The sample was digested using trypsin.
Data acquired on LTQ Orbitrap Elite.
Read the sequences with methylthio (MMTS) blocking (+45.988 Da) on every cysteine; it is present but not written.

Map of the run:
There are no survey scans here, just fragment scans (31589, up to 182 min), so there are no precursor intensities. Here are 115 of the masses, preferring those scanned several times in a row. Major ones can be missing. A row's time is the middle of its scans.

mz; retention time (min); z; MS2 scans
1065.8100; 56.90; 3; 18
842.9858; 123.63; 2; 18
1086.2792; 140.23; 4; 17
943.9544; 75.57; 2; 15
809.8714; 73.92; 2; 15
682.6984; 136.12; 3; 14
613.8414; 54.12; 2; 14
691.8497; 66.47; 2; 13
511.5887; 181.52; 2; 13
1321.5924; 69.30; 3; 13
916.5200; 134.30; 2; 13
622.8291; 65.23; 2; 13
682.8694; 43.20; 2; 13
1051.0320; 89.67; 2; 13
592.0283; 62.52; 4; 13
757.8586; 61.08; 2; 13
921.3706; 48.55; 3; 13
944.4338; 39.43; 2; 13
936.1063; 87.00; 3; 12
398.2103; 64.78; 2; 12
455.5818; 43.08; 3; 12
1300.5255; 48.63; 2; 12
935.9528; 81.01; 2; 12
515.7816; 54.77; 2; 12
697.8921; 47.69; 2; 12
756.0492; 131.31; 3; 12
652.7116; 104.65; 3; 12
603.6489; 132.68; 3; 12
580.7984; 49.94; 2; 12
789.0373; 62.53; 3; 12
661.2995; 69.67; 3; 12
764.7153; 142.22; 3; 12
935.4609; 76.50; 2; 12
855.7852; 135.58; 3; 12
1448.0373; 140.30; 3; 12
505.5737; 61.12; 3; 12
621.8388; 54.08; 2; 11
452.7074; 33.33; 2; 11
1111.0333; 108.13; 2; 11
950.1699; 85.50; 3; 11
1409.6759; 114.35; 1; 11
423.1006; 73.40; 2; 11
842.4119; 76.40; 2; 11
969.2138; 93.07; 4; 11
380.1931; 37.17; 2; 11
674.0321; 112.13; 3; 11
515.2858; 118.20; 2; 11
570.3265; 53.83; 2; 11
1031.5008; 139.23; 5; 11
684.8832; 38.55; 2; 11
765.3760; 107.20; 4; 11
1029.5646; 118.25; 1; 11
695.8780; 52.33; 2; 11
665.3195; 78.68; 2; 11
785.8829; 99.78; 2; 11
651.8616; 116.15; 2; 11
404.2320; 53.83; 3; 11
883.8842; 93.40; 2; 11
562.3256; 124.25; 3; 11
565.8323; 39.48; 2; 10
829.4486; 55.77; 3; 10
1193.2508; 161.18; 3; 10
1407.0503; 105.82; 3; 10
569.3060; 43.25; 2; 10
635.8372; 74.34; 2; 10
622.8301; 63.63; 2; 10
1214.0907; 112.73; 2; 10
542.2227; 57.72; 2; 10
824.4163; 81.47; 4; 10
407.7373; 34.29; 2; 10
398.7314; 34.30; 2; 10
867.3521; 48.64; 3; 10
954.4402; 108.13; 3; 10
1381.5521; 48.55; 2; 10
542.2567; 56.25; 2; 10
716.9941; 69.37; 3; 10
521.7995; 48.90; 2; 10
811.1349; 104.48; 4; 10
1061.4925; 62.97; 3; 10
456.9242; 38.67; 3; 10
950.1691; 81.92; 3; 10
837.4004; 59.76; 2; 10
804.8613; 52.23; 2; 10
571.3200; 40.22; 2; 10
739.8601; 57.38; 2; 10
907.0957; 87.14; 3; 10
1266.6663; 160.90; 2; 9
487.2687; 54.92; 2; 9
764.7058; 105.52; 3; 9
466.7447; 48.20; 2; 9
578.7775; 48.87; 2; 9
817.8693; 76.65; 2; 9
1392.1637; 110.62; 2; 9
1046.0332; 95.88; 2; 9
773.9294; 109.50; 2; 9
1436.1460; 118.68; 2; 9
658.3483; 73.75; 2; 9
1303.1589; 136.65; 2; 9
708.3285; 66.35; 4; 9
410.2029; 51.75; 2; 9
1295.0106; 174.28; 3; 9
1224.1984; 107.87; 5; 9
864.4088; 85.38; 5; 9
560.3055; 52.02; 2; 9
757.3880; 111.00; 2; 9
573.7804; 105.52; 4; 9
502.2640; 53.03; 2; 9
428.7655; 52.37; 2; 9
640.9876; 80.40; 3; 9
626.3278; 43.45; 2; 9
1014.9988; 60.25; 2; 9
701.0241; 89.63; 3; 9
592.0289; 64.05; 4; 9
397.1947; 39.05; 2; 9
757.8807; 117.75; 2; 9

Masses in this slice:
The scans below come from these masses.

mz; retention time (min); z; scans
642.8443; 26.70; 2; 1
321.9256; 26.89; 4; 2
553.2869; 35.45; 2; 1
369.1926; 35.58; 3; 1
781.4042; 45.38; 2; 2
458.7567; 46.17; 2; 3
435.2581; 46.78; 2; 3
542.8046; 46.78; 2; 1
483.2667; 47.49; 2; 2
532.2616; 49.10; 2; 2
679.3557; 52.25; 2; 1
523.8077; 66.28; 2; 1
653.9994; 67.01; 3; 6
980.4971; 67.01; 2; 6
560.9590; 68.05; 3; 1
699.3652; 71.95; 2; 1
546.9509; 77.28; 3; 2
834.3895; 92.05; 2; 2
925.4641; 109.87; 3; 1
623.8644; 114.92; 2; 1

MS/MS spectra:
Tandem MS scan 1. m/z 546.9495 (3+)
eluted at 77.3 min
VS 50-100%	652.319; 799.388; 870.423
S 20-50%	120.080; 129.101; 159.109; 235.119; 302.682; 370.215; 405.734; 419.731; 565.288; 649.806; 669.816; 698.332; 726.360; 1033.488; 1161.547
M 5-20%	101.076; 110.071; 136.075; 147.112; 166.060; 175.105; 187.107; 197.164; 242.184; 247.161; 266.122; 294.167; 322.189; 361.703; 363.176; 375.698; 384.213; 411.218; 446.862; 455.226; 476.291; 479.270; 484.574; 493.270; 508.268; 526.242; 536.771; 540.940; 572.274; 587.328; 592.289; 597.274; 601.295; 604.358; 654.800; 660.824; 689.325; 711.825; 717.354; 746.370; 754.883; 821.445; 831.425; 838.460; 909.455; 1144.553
Candidate peptides:
- KLPHQYAFSGWFR selected as M+2 (prob. 90%)
Assignments: 110.071 = imm. H, 120.080 = imm. F, 136.075 = imm. Y, 235.119 = internal-PH, 242.184 = b2, 294.167 = b5-NH3(2+), 302.682 = b5(2+), 322.189 = y2, 363.176 = internal-PHQ, 375.698 = b6-NH3(2+), 384.213 = b6(2+), 411.218 = b7-NH3(2+), 419.731 = b7(2+), 476.291 = b4, 493.270 = b8(2+), 508.268 = y3, 526.242 = internal-PHQY, 565.288 = y4, 572.274 = y9-H2O(2+), 587.328 = b5-NH3, 597.274 = internal-PHQYA, 604.358 = b5, 649.806 = y10(2+), 652.319 = y5, 689.325 = y11-H2O(2+), 698.332 = y11(2+), 746.370 = y12-NH3(2+), 754.883 = y12(2+), 799.388 = y6, 838.460 = b7, 870.423 = y7, 1033.488 = y8, 1161.547 = y9

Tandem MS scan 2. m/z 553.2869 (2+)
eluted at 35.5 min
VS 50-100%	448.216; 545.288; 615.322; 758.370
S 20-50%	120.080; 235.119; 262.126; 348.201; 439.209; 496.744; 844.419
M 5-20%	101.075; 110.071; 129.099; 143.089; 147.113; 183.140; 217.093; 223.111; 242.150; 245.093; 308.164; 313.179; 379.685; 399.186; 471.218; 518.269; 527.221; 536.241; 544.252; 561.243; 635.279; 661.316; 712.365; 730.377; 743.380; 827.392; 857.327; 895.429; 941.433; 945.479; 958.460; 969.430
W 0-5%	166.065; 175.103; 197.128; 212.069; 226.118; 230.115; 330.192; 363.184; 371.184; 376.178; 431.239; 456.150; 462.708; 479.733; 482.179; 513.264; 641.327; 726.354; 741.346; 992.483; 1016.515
Candidate peptides:
- IPHPAVDDNK (prob. 99%)
Assignments: 110.071 = imm. H, 147.113 = y1, 235.119 = internal-PH, 330.192 = b3-H2O, 348.201 = b3, 376.178 = y3, 379.685 = y7(2+), 439.209 = y8-H2O(2+), 448.216 = y8(2+), 496.744 = y9(2+), 661.316 = y6, 712.365 = b7-H2O, 730.377 = b7, 741.346 = y7-NH3, 758.370 = y7, 827.392 = b8-H2O, 895.429 = y8, 941.433 = b9-H2O, 992.483 = y9

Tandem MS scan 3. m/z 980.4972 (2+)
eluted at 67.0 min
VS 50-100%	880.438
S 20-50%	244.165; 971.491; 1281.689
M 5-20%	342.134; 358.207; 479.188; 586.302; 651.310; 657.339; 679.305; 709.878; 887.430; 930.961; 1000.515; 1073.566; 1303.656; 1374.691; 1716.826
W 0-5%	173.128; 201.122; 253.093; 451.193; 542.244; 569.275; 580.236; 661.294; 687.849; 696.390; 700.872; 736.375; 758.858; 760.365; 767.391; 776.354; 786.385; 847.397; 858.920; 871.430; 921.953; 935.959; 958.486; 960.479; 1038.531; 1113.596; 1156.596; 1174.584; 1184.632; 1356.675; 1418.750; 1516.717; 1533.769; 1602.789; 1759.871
Candidate peptides:
- VTPEDHPALLTEAPMNPK (prob. 75%)
- ISPEDHPALLTEAPMNPK (prob. 25%)
More than one sequence is compatible with the scan.
Assignments under the best match: 173.128 = a2, 201.122 = b2, 244.165 = y2, 253.093 = internal-DH, 358.207 = y3, 479.188 = internal-PEDH, 542.244 = b5, 569.275 = y5-NH3, 586.302 = y5, 651.310 = a6, 657.339 = y6, 661.294 = b6-H2O, 679.305 = b6, 687.849 = b13(2+), 700.872 = y13-H2O(2+), 709.878 = y13(2+), 736.375 = b14(2+), 767.391 = y14(2+), 776.354 = b7, 786.385 = y7, 847.397 = b8, 858.920 = b16(2+), 871.430 = y16-H2O(2+), 880.438 = y16(2+), 887.430 = y8, 921.953 = y17-H2O(2+), 930.961 = y17(2+), 960.479 = b9, 971.491 = parent-H2O(2+), 1000.515 = y9, 1073.566 = b10, 1113.596 = y10, 1156.596 = b11-H2O, 1184.632 = y11, 1281.689 = y12, 1303.656 = b12, 1356.675 = b13-H2O, 1374.691 = b13, 1418.750 = y13, 1533.769 = y14, 1602.789 = b15, 1716.826 = b16, 1759.871 = y16

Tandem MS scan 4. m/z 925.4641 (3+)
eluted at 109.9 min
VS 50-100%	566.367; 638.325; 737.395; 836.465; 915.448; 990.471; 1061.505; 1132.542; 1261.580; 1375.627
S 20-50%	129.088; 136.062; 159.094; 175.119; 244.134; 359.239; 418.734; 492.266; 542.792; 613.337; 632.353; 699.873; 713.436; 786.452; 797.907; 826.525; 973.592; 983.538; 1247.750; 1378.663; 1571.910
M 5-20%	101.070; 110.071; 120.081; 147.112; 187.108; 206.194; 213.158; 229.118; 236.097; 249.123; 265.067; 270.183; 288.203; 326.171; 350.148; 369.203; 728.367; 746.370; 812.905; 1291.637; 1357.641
Candidate peptides:
- HTGATAVVVFTSNLNEAADNESWAIR selected as M+1 (prob. 90%)
Assignments: 110.071 = imm. H, 120.081 = imm. F, 159.094 = imm. W, 175.119 = y1, 249.123 = internal-FT, 270.183 = internal-AVV, 288.203 = y2, 359.239 = y3, 369.203 = b8(2+), 418.734 = b9(2+), 492.266 = b10(2+), 542.792 = b11(2+), 632.353 = y5, 638.325 = b7, 699.873 = b14(2+), 737.395 = b8, 812.905 = b16-NH3(2+), 836.465 = b9, 983.538 = b10, 990.471 = y8, 1061.505 = y9, 1132.542 = y10, 1261.580 = y11, 1375.627 = y12

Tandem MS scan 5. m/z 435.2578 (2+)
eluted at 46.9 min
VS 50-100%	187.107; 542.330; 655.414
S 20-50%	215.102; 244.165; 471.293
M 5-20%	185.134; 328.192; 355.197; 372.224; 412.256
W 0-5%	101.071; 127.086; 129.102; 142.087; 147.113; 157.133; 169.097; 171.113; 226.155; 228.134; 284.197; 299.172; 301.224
Candidate peptides:
- DVLAVQPK (prob. 99%)
Assignments: 101.071 = imm. Q, 129.102 = y1-H2O, 147.113 = y1, 171.113 = internal-AV, 187.107 = a2, 215.102 = b2, 226.155 = y2-H2O, 228.134 = internal-VQ, 244.165 = y2, 284.197 = internal-VLA, 299.172 = internal-AVQ, 355.197 = y3-NH3, 372.224 = y3, 412.256 = internal-LAVQ, 471.293 = y4, 542.330 = y5, 655.414 = y6

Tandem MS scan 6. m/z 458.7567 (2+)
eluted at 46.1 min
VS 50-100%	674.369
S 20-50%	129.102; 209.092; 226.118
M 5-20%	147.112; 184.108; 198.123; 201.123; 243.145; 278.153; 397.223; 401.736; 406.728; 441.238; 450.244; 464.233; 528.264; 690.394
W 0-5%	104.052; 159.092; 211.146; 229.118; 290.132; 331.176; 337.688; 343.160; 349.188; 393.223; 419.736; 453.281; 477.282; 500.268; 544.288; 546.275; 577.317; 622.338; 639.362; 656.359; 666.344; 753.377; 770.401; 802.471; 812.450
Candidate peptides:
- NKPLWMK (prob. 99%)
Assignments: 104.052 = imm. M, 129.102 = y1-H2O, 147.112 = y1, 159.092 = imm. W, 226.118 = b2-NH3, 243.145 = b2, 278.153 = y2, 337.688 = y5(2+), 393.223 = y6-NH3(2+), 397.223 = internal-PLW, 401.736 = y6(2+), 450.244 = parent-NH3(2+), 453.281 = b4, 464.233 = y3, 528.264 = internal-PLWM, 577.317 = y4, 622.338 = b5-NH3, 639.362 = b5, 674.369 = y5, 753.377 = b6-NH3, 770.401 = b6, 802.471 = y6

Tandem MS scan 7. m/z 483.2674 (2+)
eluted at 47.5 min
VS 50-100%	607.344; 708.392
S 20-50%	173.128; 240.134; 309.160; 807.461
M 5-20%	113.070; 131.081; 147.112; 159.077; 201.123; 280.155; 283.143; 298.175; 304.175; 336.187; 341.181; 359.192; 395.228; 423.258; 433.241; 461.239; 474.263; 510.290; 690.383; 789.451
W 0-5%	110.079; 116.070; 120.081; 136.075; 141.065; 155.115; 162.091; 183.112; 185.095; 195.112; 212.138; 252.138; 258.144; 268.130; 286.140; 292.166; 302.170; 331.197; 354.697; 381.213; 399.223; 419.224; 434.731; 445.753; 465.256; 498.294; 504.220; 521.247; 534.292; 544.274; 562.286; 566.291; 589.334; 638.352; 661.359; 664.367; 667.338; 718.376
Candidate peptides:
- GTVTPSLYK (prob. 99%)
Assignments: 131.081 = a2, 136.075 = imm. Y, 141.065 = b2-H2O, 147.112 = y1, 159.077 = b2, 173.128 = internal-TV-CO, 183.112 = internal-TV-H2O, 201.123 = internal-TV, 240.134 = b3-H2O, 258.144 = b3, 268.130 = internal-TPS-H2O, 286.140 = internal-TPS, 292.166 = y2-H2O, 298.175 = internal-VTP, 302.170 = internal-TVT, 304.175 = y5(2+), 331.197 = a4, 341.181 = b4-H2O, 354.697 = y6(2+), 359.192 = b4, 395.228 = y7-H2O(2+), 399.223 = internal-TVTP, 423.258 = y3, 445.753 = y8-H2O(2+), 461.239 = internal-PSLY, 474.263 = parent-H2O(2+), 510.290 = y4, 589.334 = y5-H2O, 607.344 = y5, 638.352 = b7-H2O, 690.383 = y6-H2O, 708.392 = y6, 789.451 = y7-H2O, 807.461 = y7

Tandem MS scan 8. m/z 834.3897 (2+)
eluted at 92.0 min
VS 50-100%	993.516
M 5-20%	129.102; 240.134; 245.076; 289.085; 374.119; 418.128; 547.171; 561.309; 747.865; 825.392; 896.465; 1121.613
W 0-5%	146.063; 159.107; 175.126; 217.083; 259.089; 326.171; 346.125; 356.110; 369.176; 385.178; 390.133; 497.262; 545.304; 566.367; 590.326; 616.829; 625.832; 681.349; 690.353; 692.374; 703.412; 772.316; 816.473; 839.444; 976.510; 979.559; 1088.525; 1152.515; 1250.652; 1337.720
Candidate peptides:
- (+42.01)-MDEEKPGFFEQLR (prob. 99%)
Assignments: 146.063 = a1, 217.083 = internal-DE-CO, 245.076 = internal-DE, 289.085 = b2, 356.110 = internal-DEE-H2O, 374.119 = internal-DEE, 390.133 = a3, 418.128 = b3, 497.262 = y8(2+), 545.304 = y4, 547.171 = b4, 561.309 = y9(2+), 616.829 = y10-H2O(2+), 625.832 = y10(2+), 681.349 = y11-H2O(2+), 690.353 = y11(2+), 692.374 = y5, 747.865 = y12(2+), 772.316 = b6, 825.392 = parent-H2O(2+), 839.444 = y6, 896.465 = y7, 993.516 = y8, 1121.613 = y9, 1250.652 = y10

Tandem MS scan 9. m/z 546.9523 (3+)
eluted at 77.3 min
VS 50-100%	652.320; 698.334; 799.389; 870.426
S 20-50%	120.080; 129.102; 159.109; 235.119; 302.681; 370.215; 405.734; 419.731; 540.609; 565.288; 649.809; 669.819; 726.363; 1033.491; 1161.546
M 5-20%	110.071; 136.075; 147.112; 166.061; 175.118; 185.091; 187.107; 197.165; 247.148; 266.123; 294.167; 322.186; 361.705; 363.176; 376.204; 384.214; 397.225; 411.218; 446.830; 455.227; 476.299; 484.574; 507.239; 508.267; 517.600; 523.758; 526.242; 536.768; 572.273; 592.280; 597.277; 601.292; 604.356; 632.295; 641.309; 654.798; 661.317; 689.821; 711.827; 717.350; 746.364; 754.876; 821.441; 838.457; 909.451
Candidate peptides:
- KLPHQYAFSGWFR selected as M+2 (prob. 99%)
Assignments: 110.071 = imm. H, 120.080 = imm. F, 136.075 = imm. Y, 175.118 = y1, 235.119 = internal-PH, 266.123 = internal-HQ, 294.167 = b5-NH3(2+), 302.681 = b5(2+), 322.186 = y2, 363.176 = internal-PHQ, 384.214 = b6(2+), 411.218 = b7-NH3(2+), 419.731 = b7(2+), 476.299 = b4, 508.267 = y3, 526.242 = internal-PHQY, 540.609 = parent-NH3(3+), 565.288 = y4, 572.273 = y9-H2O(2+), 597.277 = internal-PHQYA, 604.356 = b5, 649.809 = y10(2+), 652.320 = y5, 689.821 = y11-NH3(2+), 698.334 = y11(2+), 746.364 = y12-NH3(2+), 754.876 = y12(2+), 799.389 = y6, 838.457 = b7, 870.426 = y7, 1033.491 = y8, 1161.546 = y9

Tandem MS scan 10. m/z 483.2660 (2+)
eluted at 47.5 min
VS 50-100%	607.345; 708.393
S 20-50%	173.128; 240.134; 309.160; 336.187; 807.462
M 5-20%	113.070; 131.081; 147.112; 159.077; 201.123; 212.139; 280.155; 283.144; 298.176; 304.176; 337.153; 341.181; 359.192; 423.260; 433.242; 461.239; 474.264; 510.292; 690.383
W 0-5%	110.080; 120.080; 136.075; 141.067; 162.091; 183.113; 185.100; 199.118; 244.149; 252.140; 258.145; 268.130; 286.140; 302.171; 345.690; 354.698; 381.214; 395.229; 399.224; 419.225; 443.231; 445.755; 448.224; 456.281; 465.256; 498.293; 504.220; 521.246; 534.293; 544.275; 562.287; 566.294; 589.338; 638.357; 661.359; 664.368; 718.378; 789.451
Same precursor as scan 7 and at about the same time. Recurring here: scan 7's y1, y3, y4, y5, y5(2+), y6, y6(2+) and y7.
Candidate peptides:
- GTVTPSLYK (prob. 90%)
Assignments: 131.081 = a2, 136.075 = imm. Y, 141.067 = b2-H2O, 147.112 = y1, 159.077 = b2, 173.128 = internal-TV-CO, 183.113 = internal-TV-H2O, 201.123 = internal-TV, 240.134 = b3-H2O, 258.145 = b3, 268.130 = internal-TPS-H2O, 286.140 = internal-TPS, 298.176 = internal-VTP, 302.171 = internal-TVT, 304.176 = y5(2+), 341.181 = b4-H2O, 354.698 = y6(2+), 359.192 = b4, 395.229 = y7-H2O(2+), 399.224 = internal-TVTP, 423.260 = y3, 445.755 = y8-H2O(2+), 461.239 = internal-PSLY, 474.264 = parent-H2O(2+), 510.292 = y4, 589.338 = y5-H2O, 607.345 = y5, 638.357 = b7-H2O, 690.383 = y6-H2O, 708.393 = y6, 789.451 = y7-H2O, 807.462 = y7

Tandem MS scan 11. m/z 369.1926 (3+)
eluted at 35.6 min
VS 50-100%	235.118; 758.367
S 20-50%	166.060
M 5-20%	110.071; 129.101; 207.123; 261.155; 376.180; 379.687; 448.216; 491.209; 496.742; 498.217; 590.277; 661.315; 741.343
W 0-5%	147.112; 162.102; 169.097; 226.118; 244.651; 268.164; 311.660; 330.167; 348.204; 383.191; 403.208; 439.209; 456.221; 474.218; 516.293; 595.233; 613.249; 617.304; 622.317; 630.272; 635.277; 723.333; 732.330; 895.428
The same neutral mass as scan 2, at another charge and at about the same time. Shared peaks include that scan's y1, y3, y6, y7, y7(2+), y8, y8(2+) and y9(2+).
Candidate peptides:
- IPHPAVDDNK (prob. 99%)
Assignments: 110.071 = imm. H, 129.101 = y1-H2O, 147.112 = y1, 169.097 = internal-PA, 207.123 = internal-PH-CO, 235.118 = internal-PH, 261.155 = y2, 268.164 = internal-PAV, 348.204 = b3, 376.180 = y3, 379.687 = y7(2+), 383.191 = internal-PAVD, 403.208 = internal-PHPA, 439.209 = y8-H2O(2+), 448.216 = y8(2+), 491.209 = y4, 496.742 = y9(2+), 498.217 = internal-PAVDD, 516.293 = b5, 590.277 = y5, 617.304 = internal-PHPAVD, 661.315 = y6, 741.343 = y7-NH3, 758.367 = y7, 895.428 = y8

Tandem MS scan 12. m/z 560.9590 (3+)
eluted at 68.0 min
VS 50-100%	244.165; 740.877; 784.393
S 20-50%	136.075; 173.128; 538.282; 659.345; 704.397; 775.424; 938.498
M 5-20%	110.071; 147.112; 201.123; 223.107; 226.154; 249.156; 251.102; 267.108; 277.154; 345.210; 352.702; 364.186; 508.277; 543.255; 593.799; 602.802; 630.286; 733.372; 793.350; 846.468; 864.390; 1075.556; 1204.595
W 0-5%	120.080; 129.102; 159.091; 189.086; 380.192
Candidate peptides:
- LSYIEHYAPVYTPK (prob. 99%)
Assignments: 110.071 = imm. H, 129.102 = y1-H2O, 136.075 = imm. Y, 147.112 = y1, 173.128 = a2, 201.123 = b2, 223.107 = internal-SY-CO, 226.154 = y2-H2O, 244.165 = y2, 251.102 = internal-SY, 267.108 = internal-EH, 277.154 = internal-YI, 345.210 = y3, 352.702 = y6(2+), 364.186 = b3, 380.192 = internal-IEH, 508.277 = y4, 538.282 = y9(2+), 543.255 = internal-YIEH, 593.799 = y10-H2O(2+), 602.802 = y10(2+), 659.345 = y11(2+), 704.397 = y6, 740.877 = y12(2+), 784.393 = y13(2+), 938.498 = y8, 1075.556 = y9, 1204.595 = y10

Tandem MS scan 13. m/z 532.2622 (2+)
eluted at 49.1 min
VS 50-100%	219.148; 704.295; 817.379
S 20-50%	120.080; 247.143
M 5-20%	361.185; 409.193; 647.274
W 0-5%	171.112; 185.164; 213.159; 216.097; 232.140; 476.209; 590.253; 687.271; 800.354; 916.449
Candidate peptides:
- FVLGGNDEGR (prob. 99%)
Assignments: 120.080 = imm. F, 171.112 = internal-LG, 185.164 = internal-VL-CO, 213.159 = internal-VL, 219.148 = a2, 232.140 = y2, 247.143 = b2, 361.185 = y3, 409.193 = y8(2+), 476.209 = y4, 590.253 = y5, 647.274 = y6, 687.271 = y7-NH3, 704.295 = y7, 800.354 = y8-NH3, 817.379 = y8, 916.449 = y9

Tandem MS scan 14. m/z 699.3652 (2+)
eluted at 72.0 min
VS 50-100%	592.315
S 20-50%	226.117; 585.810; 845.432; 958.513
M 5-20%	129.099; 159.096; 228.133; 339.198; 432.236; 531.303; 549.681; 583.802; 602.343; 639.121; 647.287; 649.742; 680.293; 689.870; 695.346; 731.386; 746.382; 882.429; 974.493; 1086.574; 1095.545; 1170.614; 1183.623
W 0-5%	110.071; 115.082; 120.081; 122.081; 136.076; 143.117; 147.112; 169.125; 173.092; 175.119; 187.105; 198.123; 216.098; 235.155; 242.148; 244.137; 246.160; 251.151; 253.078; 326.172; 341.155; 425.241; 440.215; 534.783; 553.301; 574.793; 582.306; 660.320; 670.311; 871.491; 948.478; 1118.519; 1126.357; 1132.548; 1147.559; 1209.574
Candidate peptides:
- VDPQLNEAVWAR (prob. 99%)
Assignments: 175.119 = y1, 187.105 = a2, 198.123 = internal-PQ-CO, 226.117 = internal-PQ, 228.133 = internal-LN, 242.148 = internal-QL, 246.160 = y2, 432.236 = y3, 440.215 = b4, 531.303 = y4, 534.783 = y9-H2O(2+), 553.301 = b5, 583.802 = y10-NH3(2+), 592.315 = y10(2+), 602.343 = y5, 731.386 = y6, 845.432 = y7, 948.478 = b9-H2O, 958.513 = y8, 1086.574 = y9, 1183.623 = y10

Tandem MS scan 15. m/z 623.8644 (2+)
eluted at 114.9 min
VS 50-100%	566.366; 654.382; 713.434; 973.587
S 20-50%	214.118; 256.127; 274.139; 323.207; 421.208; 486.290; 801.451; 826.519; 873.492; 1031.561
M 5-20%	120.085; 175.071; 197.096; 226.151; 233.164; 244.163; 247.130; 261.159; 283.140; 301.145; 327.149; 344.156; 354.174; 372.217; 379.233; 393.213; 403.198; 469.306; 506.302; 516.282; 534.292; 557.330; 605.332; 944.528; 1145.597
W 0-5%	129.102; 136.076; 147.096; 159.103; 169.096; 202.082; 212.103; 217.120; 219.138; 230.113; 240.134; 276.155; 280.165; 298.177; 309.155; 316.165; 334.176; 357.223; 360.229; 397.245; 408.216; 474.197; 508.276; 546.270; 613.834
Candidate peptides:
- SSVFIFPPKPK (prob. 99%)
Assignments: 129.102 = y1-H2O, 175.071 = b2, 233.164 = internal-FI-CO, 244.163 = y2, 256.127 = b3-H2O, 261.159 = internal-FI, 274.139 = b3, 316.165 = internal-SVF-H2O, 323.207 = internal-PPK, 334.176 = internal-SVF, 357.223 = y6(2+), 360.229 = internal-VFI, 393.213 = a4, 403.198 = b4-H2O, 421.208 = b4, 516.282 = b5-H2O, 534.292 = b5, 566.366 = y5, 713.434 = y6, 826.519 = y7, 973.587 = y8

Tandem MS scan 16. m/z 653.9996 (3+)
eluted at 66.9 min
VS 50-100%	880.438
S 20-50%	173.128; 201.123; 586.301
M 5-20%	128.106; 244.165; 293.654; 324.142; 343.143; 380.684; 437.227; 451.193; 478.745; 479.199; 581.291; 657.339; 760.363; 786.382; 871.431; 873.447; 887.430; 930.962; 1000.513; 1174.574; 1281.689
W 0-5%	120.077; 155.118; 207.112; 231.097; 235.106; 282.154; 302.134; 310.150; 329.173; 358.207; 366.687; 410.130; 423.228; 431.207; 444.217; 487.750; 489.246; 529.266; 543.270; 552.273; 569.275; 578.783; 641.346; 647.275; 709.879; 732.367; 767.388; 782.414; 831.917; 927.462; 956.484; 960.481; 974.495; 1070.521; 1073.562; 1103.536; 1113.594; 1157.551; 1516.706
Candidate peptides:
- VTPEDHPALLTEAPMNPK (prob. 95%)
Assignments: 173.128 = a2, 201.123 = b2, 231.097 = internal-TE, 244.165 = y2, 293.654 = y5(2+), 302.134 = internal-TEA, 329.173 = y6(2+), 343.143 = internal-PMN, 358.207 = y3, 444.217 = y8(2+), 489.246 = y4, 569.275 = y5-NH3, 586.301 = y5, 641.346 = y12(2+), 647.275 = internal-PEDHPA, 657.339 = y6, 709.879 = y13(2+), 767.388 = y14(2+), 786.382 = y7, 831.917 = y15(2+), 871.431 = y16-H2O(2+), 880.438 = y16(2+), 887.430 = y8, 930.962 = y17(2+), 960.481 = b9, 1000.513 = y9, 1073.562 = b10, 1113.594 = y10, 1281.689 = y12

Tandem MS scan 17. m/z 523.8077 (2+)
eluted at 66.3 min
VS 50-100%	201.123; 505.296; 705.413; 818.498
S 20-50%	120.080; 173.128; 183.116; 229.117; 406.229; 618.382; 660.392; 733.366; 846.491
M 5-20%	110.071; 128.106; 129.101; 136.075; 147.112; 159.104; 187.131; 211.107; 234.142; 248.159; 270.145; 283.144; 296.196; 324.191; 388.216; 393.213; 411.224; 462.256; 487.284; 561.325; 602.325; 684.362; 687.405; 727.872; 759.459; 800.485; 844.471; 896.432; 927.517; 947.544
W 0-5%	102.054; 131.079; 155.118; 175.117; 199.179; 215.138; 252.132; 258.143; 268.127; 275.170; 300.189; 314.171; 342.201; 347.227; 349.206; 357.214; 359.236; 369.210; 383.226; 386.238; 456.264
Candidate peptides:
- EVLSIVGTTK (prob. 99%)
Assignments: 102.054 = a1, 129.101 = y1-H2O, 147.112 = y1, 201.123 = a2, 211.107 = b2-H2O, 229.117 = b2, 248.159 = y2, 258.143 = internal-VGT, 300.189 = internal-VLS, 324.191 = b3-H2O, 342.201 = b3, 349.206 = y3, 357.214 = internal-SIVG, 388.216 = y4-H2O, 406.229 = y4, 411.224 = b4-H2O, 487.284 = y5-H2O, 505.296 = y5, 618.382 = y6, 687.405 = y7-H2O, 705.413 = y7, 800.485 = y8-H2O, 818.498 = y8

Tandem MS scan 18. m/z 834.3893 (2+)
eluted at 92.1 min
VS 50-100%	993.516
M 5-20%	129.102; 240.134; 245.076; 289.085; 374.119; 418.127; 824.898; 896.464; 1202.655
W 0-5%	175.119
The same precursor as scan 8 and at about the same time. Recurring here: scan 8's b2, b3, y7 and y8.
Candidate peptides:
- (+42.01)-MDEEKPGFFEQLR (prob. 90%)
Assignments: 175.119 = y1, 245.076 = internal-DE, 289.085 = b2, 374.119 = internal-DEE, 418.127 = b3, 896.464 = y7, 993.516 = y8

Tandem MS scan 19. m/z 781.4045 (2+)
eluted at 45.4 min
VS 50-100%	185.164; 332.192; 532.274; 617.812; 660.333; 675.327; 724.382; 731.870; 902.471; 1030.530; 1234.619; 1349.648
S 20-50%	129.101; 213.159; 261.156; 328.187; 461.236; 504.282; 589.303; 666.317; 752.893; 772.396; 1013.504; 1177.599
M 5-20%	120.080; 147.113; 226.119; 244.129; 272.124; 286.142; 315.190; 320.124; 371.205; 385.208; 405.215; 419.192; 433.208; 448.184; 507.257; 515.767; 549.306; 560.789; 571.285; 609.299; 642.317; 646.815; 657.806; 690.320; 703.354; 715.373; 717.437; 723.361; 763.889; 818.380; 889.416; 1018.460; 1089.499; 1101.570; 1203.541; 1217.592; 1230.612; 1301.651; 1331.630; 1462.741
Candidate peptides: unassigned

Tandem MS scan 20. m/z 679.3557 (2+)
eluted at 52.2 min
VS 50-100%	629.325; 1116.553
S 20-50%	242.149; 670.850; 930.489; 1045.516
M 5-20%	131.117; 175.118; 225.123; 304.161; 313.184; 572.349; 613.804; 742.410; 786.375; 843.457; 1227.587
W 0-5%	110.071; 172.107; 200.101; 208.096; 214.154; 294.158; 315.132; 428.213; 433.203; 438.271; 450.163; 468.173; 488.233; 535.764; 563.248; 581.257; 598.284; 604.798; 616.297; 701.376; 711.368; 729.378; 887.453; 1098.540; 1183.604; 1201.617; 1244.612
Candidate peptides:
- IQADSTLPVEER (prob. 90%)
Assignments: 172.107 = internal-QA-CO, 175.118 = y1, 200.101 = internal-QA, 214.154 = a2, 225.123 = b2-NH3, 242.149 = b2, 304.161 = y2, 313.184 = b3, 315.132 = internal-QAD, 428.213 = b4, 433.203 = y3, 598.284 = b6-H2O, 613.804 = y11-H2O(2+), 616.297 = b6, 629.325 = y5, 711.368 = b7-H2O, 729.378 = b7, 742.410 = y6, 843.457 = y7, 930.489 = y8, 1045.516 = y9, 1098.540 = y10-H2O, 1116.553 = y10, 1227.587 = y11-NH3, 1244.612 = y11

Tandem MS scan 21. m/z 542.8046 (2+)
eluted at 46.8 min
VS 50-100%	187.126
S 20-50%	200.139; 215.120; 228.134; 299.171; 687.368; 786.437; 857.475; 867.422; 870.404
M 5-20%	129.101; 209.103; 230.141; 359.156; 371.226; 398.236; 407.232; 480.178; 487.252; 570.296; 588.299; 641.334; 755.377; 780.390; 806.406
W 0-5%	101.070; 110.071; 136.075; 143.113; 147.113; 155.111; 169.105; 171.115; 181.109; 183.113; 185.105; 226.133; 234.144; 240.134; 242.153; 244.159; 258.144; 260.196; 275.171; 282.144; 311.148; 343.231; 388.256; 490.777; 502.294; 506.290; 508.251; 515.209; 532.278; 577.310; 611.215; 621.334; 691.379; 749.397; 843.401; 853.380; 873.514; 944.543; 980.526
Candidate peptides:
- NLAVVTKPGAD (prob. 99%)
Assignments: 200.139 = a2, 228.134 = b2, 282.144 = b3-NH3, 299.171 = b3, 359.156 = y4, 371.226 = internal-AVVT, 398.236 = b4, 487.252 = y5, 588.299 = y6, 687.368 = y7, 786.437 = y8, 857.475 = y9

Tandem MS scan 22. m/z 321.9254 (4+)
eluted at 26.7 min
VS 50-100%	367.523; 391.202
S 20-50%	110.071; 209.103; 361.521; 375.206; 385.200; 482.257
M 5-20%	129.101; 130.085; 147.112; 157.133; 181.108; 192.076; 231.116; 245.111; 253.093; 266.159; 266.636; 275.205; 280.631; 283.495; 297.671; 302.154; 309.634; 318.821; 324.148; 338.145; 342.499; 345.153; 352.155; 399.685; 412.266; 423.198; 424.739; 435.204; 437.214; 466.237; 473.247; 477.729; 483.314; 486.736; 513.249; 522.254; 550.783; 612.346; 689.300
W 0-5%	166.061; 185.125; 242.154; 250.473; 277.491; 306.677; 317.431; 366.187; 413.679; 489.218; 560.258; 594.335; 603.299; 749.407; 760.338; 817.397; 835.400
Candidate peptides:
- LAHDVHEAHKK (prob. 99%)
Assignments: 110.071 = imm. H, 129.101 = y1-H2O, 130.085 = y1-NH3, 147.112 = y1, 157.133 = a2, 181.108 = internal-AH-CO, 185.125 = b2, 209.103 = internal-AH, 242.154 = y4(2+), 250.473 = y6(3+), 253.093 = internal-HD, 266.159 = internal-HK, 275.205 = y2, 283.495 = y7(3+), 297.671 = y5-H2O(2+), 306.677 = y5(2+), 338.145 = internal-HEA, 367.523 = y9(3+), 375.206 = y6(2+), 391.202 = y10(3+), 412.266 = y3, 423.198 = internal-AHDV, 424.739 = y7(2+), 437.214 = b4, 466.237 = internal-EAHK, 473.247 = y8-H2O(2+), 482.257 = y8(2+), 489.218 = internal-HDVH, 550.783 = y9(2+), 594.335 = y5-H2O, 612.346 = y5, 749.407 = y6

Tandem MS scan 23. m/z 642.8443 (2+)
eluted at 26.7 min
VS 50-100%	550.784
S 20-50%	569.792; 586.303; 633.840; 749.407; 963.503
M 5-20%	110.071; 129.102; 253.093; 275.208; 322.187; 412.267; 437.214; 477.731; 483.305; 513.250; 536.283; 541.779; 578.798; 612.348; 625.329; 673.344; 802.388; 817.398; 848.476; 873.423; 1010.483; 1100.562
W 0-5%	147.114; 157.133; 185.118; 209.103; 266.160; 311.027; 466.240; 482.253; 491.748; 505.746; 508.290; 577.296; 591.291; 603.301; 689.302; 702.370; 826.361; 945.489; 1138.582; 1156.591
Same neutral mass as scan 22, at another charge and at about the same time. Shared peaks include scan 22's b4, y1, y2, y3, y5, y6, y8(2+) and y9(2+).
Candidate peptides:
- LAHDVHEAHKK (prob. 99%)
Assignments: 110.071 = imm. H, 129.102 = y1-H2O, 147.114 = y1, 157.133 = a2, 209.103 = internal-AH, 253.093 = internal-HD, 266.160 = internal-HK, 275.208 = y2, 322.187 = b3, 412.267 = y3, 437.214 = b4, 466.240 = internal-EAHK, 482.253 = y8(2+), 483.305 = y4, 505.746 = b9(2+), 508.290 = a5, 536.283 = b5, 541.779 = y9-H2O(2+), 550.784 = y9(2+), 569.792 = b10(2+), 577.296 = y10-H2O(2+), 586.303 = y10(2+), 612.348 = y5, 633.840 = parent-H2O(2+), 673.344 = b6, 749.407 = y6, 802.388 = b7, 848.476 = y7, 873.423 = b8, 945.489 = y8-H2O, 963.503 = y8, 1010.483 = b9, 1100.562 = y9, 1138.582 = b10

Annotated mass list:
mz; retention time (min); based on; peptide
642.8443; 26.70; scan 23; LAHDVHEAHKK
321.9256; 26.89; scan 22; LAHDVHEAHKK
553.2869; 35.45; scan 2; IPHPAVDDNK
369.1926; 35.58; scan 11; IPHPAVDDNK
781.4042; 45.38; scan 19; unassigned
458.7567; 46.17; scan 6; NKPLWMK
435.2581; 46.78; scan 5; DVLAVQPK
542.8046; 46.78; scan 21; NLAVVTKPGAD
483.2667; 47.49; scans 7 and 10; GTVTPSLYK
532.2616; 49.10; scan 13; FVLGGNDEGR
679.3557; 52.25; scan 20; IQADSTLPVEER
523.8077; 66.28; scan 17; EVLSIVGTTK
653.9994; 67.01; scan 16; VTPEDHPALLTEAPMNPK
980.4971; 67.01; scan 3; VTPEDHPALLTEAPMNPK (uncertain)
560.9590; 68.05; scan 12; LSYIEHYAPVYTPK
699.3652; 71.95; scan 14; VDPQLNEAVWAR
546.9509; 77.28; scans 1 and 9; KLPHQYAFSGWFR selected as M+2
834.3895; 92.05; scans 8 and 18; (+42.01)-MDEEKPGFFEQLR
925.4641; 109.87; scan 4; HTGATAVVVFTSNLNEAADNESWAIR selected as M+1
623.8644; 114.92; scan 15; SSVFIFPPKPK